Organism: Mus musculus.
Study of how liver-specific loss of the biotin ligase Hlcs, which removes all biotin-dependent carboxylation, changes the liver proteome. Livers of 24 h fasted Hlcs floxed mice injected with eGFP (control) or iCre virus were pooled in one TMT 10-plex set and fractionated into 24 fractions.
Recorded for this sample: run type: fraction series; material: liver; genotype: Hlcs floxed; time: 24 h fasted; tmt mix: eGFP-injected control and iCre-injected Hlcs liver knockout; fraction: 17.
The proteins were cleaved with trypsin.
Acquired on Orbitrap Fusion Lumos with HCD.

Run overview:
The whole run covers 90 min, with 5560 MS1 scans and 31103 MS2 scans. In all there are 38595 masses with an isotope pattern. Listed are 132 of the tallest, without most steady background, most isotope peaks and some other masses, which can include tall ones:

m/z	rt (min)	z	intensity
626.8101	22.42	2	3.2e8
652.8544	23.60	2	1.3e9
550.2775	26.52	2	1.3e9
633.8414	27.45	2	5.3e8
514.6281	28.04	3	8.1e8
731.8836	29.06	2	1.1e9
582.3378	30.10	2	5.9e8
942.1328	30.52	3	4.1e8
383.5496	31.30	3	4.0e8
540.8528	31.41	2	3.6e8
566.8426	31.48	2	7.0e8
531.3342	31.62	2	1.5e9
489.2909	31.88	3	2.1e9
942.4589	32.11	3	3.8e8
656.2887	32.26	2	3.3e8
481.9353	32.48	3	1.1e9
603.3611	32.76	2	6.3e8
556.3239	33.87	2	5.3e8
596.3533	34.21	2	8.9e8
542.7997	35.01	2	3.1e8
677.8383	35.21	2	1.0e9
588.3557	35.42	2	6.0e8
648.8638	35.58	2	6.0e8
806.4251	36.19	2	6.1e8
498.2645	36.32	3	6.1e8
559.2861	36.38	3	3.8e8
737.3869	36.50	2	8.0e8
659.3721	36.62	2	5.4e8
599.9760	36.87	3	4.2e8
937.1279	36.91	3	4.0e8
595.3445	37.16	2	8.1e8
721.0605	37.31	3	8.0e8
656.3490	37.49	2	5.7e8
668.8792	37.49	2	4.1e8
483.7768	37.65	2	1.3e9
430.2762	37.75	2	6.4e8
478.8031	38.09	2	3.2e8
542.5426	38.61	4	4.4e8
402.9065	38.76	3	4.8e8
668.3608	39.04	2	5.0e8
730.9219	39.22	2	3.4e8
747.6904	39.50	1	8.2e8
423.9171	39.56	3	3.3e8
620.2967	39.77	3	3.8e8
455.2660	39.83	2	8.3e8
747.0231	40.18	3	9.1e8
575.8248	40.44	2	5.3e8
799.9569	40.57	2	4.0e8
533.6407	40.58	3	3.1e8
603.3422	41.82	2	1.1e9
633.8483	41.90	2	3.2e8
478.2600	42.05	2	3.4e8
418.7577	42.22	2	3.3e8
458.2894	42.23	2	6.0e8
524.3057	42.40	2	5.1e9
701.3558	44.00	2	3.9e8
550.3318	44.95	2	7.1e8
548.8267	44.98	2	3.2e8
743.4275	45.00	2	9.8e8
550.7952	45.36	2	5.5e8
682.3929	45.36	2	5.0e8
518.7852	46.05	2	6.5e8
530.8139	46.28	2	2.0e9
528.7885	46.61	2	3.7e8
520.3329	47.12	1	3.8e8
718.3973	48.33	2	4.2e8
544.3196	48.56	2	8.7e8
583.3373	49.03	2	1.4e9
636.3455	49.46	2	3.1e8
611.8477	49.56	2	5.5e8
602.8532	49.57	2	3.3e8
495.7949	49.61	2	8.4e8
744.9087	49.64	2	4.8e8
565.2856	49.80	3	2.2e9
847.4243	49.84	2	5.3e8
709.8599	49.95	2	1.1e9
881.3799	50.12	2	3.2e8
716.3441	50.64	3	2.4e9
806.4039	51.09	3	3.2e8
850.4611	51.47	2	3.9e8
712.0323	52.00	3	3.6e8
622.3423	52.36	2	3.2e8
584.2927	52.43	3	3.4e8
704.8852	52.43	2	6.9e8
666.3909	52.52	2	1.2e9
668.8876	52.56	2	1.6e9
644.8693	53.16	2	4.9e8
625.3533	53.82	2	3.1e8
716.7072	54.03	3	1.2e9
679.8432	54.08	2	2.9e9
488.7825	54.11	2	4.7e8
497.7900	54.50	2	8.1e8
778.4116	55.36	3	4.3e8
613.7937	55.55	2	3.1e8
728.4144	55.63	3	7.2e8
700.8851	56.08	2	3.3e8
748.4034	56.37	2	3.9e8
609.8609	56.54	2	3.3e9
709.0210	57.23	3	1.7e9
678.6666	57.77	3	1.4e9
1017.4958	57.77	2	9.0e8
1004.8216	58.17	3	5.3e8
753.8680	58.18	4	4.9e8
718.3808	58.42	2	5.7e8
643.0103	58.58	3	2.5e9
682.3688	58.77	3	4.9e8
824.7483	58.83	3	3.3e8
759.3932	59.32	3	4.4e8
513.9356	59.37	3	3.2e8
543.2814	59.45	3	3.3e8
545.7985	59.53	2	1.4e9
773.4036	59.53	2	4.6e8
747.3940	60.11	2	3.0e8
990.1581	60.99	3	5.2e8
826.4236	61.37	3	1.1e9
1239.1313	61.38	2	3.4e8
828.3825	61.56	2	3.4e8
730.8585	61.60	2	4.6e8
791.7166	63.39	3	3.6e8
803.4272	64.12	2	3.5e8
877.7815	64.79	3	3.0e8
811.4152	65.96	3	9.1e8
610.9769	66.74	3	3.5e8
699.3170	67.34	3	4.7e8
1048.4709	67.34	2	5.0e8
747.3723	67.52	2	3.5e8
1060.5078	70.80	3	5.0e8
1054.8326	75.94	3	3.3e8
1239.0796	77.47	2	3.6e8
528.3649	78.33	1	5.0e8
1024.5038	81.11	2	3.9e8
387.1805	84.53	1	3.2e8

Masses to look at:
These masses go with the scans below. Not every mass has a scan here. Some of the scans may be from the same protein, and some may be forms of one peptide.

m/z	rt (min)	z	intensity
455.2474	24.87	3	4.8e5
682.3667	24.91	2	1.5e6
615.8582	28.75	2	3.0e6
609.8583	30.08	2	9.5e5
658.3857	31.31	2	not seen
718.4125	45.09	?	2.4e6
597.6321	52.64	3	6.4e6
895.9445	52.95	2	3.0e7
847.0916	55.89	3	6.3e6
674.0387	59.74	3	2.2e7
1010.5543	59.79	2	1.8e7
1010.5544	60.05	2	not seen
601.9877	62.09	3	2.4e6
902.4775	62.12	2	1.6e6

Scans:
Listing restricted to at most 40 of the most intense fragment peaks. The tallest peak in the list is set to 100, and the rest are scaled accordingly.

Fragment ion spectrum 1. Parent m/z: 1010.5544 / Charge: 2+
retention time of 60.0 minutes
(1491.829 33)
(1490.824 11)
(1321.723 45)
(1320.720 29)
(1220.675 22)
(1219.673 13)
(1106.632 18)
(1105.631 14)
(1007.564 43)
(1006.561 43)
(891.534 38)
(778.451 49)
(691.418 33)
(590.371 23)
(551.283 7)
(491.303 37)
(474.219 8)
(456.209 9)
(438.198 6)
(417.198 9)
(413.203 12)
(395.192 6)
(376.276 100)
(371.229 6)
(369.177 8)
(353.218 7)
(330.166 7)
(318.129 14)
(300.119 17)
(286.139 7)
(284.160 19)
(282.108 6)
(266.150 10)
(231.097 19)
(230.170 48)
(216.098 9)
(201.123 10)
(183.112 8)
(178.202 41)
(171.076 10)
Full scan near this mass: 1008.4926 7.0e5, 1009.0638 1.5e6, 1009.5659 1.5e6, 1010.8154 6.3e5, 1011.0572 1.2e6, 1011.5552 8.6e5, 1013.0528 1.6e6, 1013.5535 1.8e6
Annotation: 183.11 b2-18 | 201.12 b2 | 216.10 internal TN | 230.17 cleaved tag | 231.10 internal TE | 284.16 b3-18 | 286.14 internal EVG | 300.12 internal STE-18 | 318.13 internal STE | 330.17 internal TEV | 371.23 internal VGIT | 376.28 y1 | 413.20 b4-18 | 417.20 internal STEV | 491.30 y2 | 590.37 y3 | 691.42 y4 | 778.45 y5 | 891.53 y6 | 1006.56 y7 | 1007.56 y7+i | 1105.63 y8 | 1106.63 y8+i | 1219.67 y9 | 1320.72 y10 | 1321.72 y10+i | 1490.82 y12
Proposed sequence: ISTEVGITNVDLSTVDK[+229.1629] (99%)
Protein: Dolichyl-diphosphooligosaccharide--protein glycosyltransferase subunit 2 (Rpn2, Q9DBG6)

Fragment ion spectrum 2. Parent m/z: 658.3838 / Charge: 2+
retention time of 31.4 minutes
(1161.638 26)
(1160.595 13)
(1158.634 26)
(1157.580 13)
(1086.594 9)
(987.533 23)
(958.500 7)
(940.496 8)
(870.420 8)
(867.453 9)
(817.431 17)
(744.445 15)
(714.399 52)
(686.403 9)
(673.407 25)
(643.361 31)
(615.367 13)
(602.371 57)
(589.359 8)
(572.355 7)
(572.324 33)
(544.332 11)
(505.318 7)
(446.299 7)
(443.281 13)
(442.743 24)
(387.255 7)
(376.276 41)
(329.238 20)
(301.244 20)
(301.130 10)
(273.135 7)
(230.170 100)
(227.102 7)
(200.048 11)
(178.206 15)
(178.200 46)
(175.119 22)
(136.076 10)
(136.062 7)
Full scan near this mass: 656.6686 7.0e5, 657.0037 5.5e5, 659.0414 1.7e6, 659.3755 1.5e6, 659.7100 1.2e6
Annotation: 227.10 internal PE | 230.17 cleaved tag | 301.24 a1 | 329.24 b1 | 376.28 y1 | 443.28 b2 | 505.32 y2 | 544.33 a3 | 572.32 b3 | 602.37 y3 | 615.37 a4 | 643.36 b4 | 673.41 y4 | 686.40 a5 | 714.40 b5 | 744.45 y5 | 940.50 b7 | 987.53 y7
Proposed sequence: [+229.1629]-VNEAAPEK[+229.1629] (99%)
Protein: E3 ubiquitin-protein ligase UBR4 (Ubr4, A2AN08)

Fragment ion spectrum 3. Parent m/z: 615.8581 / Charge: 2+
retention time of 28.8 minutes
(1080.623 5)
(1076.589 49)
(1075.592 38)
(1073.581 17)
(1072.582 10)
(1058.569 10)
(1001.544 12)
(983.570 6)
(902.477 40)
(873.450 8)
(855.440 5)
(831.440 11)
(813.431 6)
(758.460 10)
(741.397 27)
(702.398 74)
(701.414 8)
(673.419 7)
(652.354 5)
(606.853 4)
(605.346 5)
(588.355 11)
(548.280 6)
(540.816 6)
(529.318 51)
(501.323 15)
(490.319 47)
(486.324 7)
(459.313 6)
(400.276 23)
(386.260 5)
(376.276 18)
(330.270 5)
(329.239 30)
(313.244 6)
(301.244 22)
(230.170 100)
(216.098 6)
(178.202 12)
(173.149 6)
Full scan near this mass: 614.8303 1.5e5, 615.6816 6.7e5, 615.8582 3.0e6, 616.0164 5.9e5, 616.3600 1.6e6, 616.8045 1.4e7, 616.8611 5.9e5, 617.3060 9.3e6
Annotation: 230.17 cleaved tag | 301.24 a1 | 329.24 b1 | 376.28 y1 | 400.28 b2 | 490.32 y2 | 501.32 a3 | 529.32 b3 | 605.35 y3 | 606.85 parent-18^2 | 702.40 y4 | 741.40 b5 | 813.43 y5-18 | 831.44 y5 | 855.44 b6 | 902.48 y6
Proposed sequence: [+229.1629]-VAEPDNK[+229.1629] (99%)
Protein: Dolichyl-diphosphooligosaccharide--protein glycosyltransferase subunit 2 (Rpn2, Q9DBG6) (or a close relative)

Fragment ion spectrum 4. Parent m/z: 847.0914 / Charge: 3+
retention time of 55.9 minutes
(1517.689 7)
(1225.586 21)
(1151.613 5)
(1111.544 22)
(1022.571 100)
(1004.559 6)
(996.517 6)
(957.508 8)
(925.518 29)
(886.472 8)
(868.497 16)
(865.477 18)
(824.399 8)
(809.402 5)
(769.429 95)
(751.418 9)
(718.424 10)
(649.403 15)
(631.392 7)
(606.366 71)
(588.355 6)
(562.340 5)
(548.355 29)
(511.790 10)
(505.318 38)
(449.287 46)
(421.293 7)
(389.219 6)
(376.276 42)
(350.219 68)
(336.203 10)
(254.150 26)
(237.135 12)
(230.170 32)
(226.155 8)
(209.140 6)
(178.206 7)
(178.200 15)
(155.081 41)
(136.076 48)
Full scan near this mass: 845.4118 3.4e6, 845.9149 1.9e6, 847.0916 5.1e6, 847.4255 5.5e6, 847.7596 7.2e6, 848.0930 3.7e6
Annotation: 136.08 Y immonium | 155.08 internal PG | 209.14 internal HV-28 | 230.17 cleaved tag | 237.14 internal HV | 254.15 internal PGV | 336.20 internal HVV | 350.22 b3 | 376.28 y1 | 421.29 a4 | 449.29 b4 | 505.32 y2 | 511.79 y7^2 | 548.36 b5 | 588.36 y3-18 | 606.37 y3 | 631.39 b6-18 | 649.40 b6 | 718.42 b7-18 | 751.42 y4-18 | 769.43 y4 | 865.48 b8 | 868.50 y5 | 925.52 y6 | 996.52 b9 | 1004.56 y7-18 | 1022.57 y7 | 1111.54 b10 | 1151.61 y8 | 1225.59 b11 | 1517.69 b13
Proposed sequence: VIHVVTSEMDNYEPGVYTEK[+229.1629] (99%)
Protein: Catenin alpha-1 (Ctnna1, P26231)

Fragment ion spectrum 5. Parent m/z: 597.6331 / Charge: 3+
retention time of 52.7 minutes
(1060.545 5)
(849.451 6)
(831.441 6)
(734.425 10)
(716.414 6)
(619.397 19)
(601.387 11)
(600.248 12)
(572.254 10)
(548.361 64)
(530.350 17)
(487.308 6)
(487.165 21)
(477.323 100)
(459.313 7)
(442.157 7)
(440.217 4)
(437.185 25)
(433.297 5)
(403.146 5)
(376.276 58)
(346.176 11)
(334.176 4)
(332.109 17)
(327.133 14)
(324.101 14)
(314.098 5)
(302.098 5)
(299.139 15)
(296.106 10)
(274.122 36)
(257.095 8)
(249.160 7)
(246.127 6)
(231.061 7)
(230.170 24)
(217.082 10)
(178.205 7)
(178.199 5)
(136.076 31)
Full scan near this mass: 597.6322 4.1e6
Annotation: 136.08 Y immonium | 217.08 internal TD | 230.17 cleaved tag | 231.06 internal DD | 246.13 a2 | 274.12 b2 | 296.11 internal C[+57.0215]Y-28 | 299.14 internal YY-28 | 302.10 internal DDA | 314.10 internal TDD-18 | 324.10 internal C[+57.0215]Y | 327.13 internal YY | 332.11 internal TDD | 334.18 internal YIG | 376.28 y1 | 403.15 internal ATDD | 437.19 b3 | 440.22 internal YYI | 459.31 y2-18 | 477.32 y2 | 487.17 internal C[+57.0215]YY | 530.35 y3-18 | 548.36 y3 | 572.25 a4 | 600.25 b4 | 601.39 y4-18 | 619.40 y4 | 716.41 y5-18 | 734.43 y5 | 831.44 y6-18 | 849.45 y6 | 1060.55 y9-18
Proposed sequence: LC[+57.0215]YYIGATDDAATK[+229.1629] (99%)
Protein: Mesencephalic astrocyte-derived neurotrophic factor (Manf, Q9CXI5)

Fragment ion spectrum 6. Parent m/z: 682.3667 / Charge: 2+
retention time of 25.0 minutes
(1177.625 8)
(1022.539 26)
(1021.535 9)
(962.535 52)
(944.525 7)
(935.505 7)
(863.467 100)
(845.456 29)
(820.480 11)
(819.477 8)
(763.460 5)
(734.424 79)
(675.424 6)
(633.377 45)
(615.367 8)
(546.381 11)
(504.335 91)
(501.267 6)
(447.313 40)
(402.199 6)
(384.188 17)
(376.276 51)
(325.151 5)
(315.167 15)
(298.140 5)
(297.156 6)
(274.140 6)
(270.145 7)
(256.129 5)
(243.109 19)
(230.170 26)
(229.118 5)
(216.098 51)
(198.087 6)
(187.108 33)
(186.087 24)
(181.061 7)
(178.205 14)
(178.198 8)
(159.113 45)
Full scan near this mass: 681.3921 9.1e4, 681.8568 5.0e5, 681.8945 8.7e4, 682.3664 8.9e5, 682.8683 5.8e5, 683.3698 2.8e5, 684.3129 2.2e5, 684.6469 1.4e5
Annotation: 159.11 a2 | 187.11 b2 | 198.09 internal SQ-18 | 216.10 internal SQ | 229.12 internal VE | 230.17 cleaved tag | 256.13 b3-18 | 274.14 b3 | 297.16 internal VSQ-18 | 315.17 internal VSQ | 376.28 y1 | 384.19 b4-18 | 402.20 b4 | 447.31 y2 | 501.27 b5 | 504.34 y3 | 615.37 y4-18 | 633.38 y4 | 734.42 y5 | 845.46 y6-18 | 863.47 y6 | 944.53 y7-18 | 962.54 y7 | 1177.63 y9
Proposed sequence: SVSQVETEGAK[+229.1629] (99%)
Protein: GRIP and coiled-coil domain-containing protein 2 (Gcc2, Q8CHG3)

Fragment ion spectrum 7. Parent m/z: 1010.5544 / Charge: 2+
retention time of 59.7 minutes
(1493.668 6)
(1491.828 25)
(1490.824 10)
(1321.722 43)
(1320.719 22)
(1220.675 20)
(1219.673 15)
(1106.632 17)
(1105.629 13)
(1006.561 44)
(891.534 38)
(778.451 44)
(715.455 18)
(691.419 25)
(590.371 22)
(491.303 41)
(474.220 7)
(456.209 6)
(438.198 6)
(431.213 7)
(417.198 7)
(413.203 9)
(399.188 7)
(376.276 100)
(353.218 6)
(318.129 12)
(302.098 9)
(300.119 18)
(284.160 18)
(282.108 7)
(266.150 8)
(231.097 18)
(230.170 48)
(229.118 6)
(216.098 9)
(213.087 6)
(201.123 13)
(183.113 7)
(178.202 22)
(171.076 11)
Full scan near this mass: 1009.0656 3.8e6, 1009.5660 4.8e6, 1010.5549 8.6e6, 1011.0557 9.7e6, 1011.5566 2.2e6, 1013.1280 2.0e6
The same precursor as scan 1 and at about the same time. Recurring here: scan 1's y4, y5, y6, y7, y8, y9, y10 and y12.
Annotation: 183.11 b2-18 | 201.12 b2 | 213.09 internal TE-18 | 216.10 internal TN | 229.12 internal EV | 230.17 cleaved tag | 231.10 internal TE | 284.16 b3-18 | 300.12 internal STE-18 | 318.13 internal STE | 376.28 y1 | 413.20 b4-18 | 417.20 internal STEV | 431.21 b4 | 491.30 y2 | 590.37 y3 | 691.42 y4 | 778.45 y5 | 891.53 y6 | 1006.56 y7 | 1105.63 y8 | 1106.63 y8+i | 1219.67 y9 | 1220.68 y9+i | 1320.72 y10 | 1490.82 y12
Proposed sequence: ISTEVGITNVDLSTVDK[+229.1629] (99%)
Protein: Dolichyl-diphosphooligosaccharide--protein glycosyltransferase subunit 2 (Rpn2, Q9DBG6)

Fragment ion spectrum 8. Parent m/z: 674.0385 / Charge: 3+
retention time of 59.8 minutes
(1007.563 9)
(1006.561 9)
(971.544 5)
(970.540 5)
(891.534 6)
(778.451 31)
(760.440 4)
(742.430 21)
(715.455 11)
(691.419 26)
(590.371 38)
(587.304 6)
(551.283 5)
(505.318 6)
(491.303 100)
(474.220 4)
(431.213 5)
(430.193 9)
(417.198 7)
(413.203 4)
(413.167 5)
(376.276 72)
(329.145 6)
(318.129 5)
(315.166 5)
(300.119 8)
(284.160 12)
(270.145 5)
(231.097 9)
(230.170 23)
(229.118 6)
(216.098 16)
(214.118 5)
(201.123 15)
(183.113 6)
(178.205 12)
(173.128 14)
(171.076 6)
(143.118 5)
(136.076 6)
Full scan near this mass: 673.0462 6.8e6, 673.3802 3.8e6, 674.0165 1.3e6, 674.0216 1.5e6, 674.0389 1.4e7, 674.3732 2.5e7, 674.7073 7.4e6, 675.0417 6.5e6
The same neutral mass as scan 1, in a different charge state and at about the same time. Shared peaks include that scan's b2, y1, y2, y3, y4, y5, y6 and y7.
Annotation: 173.13 a2 | 183.11 b2-18 | 201.12 b2 | 214.12 internal NV | 216.10 internal TN | 229.12 internal EV | 230.17 cleaved tag | 231.10 internal TE | 284.16 b3-18 | 300.12 internal STE-18 | 315.17 internal TNV | 318.13 internal STE | 329.15 internal NVD | 376.28 y1 | 413.20 b4-18 | 417.20 internal STEV | 430.19 internal TNVD | 431.21 b4 | 491.30 y2 | 587.30 b6 | 590.37 y3 | 691.42 y4 | 760.44 y5-18 | 778.45 y5 | 891.53 y6 | 1006.56 y7 | 1007.56 y7+i
Proposed sequence: ISTEVGITNVDLSTVDK[+229.1629] (99%)
Protein: Dolichyl-diphosphooligosaccharide--protein glycosyltransferase subunit 2 (Rpn2, Q9DBG6)

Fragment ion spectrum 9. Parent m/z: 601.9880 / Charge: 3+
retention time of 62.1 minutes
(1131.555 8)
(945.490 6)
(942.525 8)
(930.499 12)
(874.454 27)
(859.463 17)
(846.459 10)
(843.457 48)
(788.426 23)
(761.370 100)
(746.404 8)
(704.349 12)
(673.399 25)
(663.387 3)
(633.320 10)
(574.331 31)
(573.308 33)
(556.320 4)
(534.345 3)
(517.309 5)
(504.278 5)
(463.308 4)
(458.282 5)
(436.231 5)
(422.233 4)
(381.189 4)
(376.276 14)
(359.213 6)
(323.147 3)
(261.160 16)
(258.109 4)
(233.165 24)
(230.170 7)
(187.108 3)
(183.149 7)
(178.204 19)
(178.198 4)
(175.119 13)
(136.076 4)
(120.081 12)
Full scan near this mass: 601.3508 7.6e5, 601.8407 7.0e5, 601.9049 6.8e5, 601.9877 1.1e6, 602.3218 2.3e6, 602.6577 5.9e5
Annotation: 175.12 y1 | 230.17 cleaved tag | 258.11 internal AAD | 359.21 b1 | 458.28 b2 | 517.31 y4 | 556.32 y5-18 | 573.31 b3 | 574.33 y5 | 673.40 y6 | 704.35 b4 | 761.37 b5 | 788.43 y7 | 846.46 a6 | 859.46 y8 | 874.45 b6 | 930.50 y9 | 945.49 b7 | 1131.56 b9
Proposed sequence: [+229.1629]-EVDMGLAADVGTLQR (99%)
Protein: Delta(3,5)-Delta(2,4)-dienoyl-CoA isomerase, mitochondrial (Ech1, O35459)

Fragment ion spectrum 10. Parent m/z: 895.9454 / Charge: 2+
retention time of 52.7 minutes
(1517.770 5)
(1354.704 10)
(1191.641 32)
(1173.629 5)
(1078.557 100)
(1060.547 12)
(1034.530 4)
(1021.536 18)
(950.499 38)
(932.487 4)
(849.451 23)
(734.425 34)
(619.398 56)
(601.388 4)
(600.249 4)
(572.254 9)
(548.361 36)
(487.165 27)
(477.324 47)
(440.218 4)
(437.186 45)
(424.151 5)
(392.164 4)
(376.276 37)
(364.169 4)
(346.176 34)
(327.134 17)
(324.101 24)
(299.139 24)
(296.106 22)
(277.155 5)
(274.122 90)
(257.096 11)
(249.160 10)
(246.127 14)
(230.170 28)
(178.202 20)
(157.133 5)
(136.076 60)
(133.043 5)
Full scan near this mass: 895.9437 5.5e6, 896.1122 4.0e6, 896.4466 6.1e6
The same neutral mass as scan 5, at another charge and at about the same time. The peaks in common include that scan's b3, b4, y1, y2, y3, y4, y5 and y6.
Annotation: 133.04 C(cam) immonium | 136.08 Y immonium | 230.17 cleaved tag | 246.13 a2 | 249.16 internal YI-28 | 274.12 b2 | 277.16 internal YI | 296.11 internal C[+57.0215]Y-28 | 299.14 internal YY-28 | 324.10 internal C[+57.0215]Y | 327.13 internal YY | 376.28 y1 | 437.19 b3 | 440.22 internal YYI | 477.32 y2 | 487.17 internal C[+57.0215]YY | 548.36 y3 | 572.25 a4 | 600.25 b4 | 601.39 y4-18 | 619.40 y4 | 734.43 y5 | 849.45 y6 | 932.49 y7-18 | 950.50 y7 | 1021.54 y8 | 1060.55 y9-18 | 1078.56 y9 | 1173.63 y10-18 | 1191.64 y10 | 1354.70 y11 | 1517.77 y12
Proposed sequence: LC[+57.0215]YYIGATDDAATK[+229.1629] (99%)
Protein: Mesencephalic astrocyte-derived neurotrophic factor (Manf, Q9CXI5)

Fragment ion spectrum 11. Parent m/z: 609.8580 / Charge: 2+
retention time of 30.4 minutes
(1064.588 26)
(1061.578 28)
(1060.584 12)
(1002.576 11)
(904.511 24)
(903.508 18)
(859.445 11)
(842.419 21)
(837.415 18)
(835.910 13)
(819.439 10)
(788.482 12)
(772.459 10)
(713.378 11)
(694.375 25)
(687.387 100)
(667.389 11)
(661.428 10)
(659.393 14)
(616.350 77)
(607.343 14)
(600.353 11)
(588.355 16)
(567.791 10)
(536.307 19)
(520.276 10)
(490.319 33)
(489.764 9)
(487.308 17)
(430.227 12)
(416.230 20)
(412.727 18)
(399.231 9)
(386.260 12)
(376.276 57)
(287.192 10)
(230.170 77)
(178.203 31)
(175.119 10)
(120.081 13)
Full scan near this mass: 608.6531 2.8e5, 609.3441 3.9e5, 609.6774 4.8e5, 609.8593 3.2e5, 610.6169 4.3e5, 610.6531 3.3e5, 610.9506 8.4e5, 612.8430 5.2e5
Annotation: 230.17 cleaved tag | 287.19 b1 | 376.28 y1 | 490.32 y2 | 600.35 b4 | 819.44 y5
Proposed sequence: [+229.1629]-GIAEENK[+229.1629] (80%); [+229.1629]-GLAEENK[+229.1629] (10%)
Leucine and isoleucine cannot be told apart here.
Protein: HECT-type E3 ubiquitin transferase (Herc1, E9PZP8)

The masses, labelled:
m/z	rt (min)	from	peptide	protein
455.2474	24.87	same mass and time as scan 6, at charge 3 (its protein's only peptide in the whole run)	SVSQVETEGAK[+229.1629]	Gcc2 (rests on one peptide)
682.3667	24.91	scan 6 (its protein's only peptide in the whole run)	SVSQVETEGAK[+229.1629]	Gcc2 (rests on one peptide)
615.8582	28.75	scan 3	[+229.1629]-VAEPDNK[+229.1629]	Rpn2 (or a close relative)
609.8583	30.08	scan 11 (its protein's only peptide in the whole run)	[+229.1629]-GIAEENK[+229.1629] (I or L uncertain)	Herc1 (rests on one peptide)
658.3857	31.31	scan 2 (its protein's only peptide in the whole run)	[+229.1629]-VNEAAPEK[+229.1629]	Ubr4 (rests on one peptide)
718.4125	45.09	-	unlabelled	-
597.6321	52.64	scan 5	LC[+57.0215]YYIGATDDAATK[+229.1629]	Manf
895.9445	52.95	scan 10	LC[+57.0215]YYIGATDDAATK[+229.1629]	Manf
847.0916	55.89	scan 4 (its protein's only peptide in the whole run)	VIHVVTSEMDNYEPGVYTEK[+229.1629]	Ctnna1 (rests on one peptide)
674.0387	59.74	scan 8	ISTEVGITNVDLSTVDK[+229.1629]	Rpn2
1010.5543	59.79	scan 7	ISTEVGITNVDLSTVDK[+229.1629]	Rpn2
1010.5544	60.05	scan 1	ISTEVGITNVDLSTVDK[+229.1629]	Rpn2
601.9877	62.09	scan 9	[+229.1629]-EVDMGLAADVGTLQR	Ech1
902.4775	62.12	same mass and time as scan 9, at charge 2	[+229.1629]-EVDMGLAADVGTLQR	Ech1

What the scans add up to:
- Scans 1, 3, 7 and 8: 2 peptides of Dolichyl-diphosphooligosaccharide--protein glycosyltransferase subunit 2 (Rpn2, Q9DBG6). These scans cover residues 369-385 and 450-456 of its 631 residues. 1 of the peptides could also come from a close relative.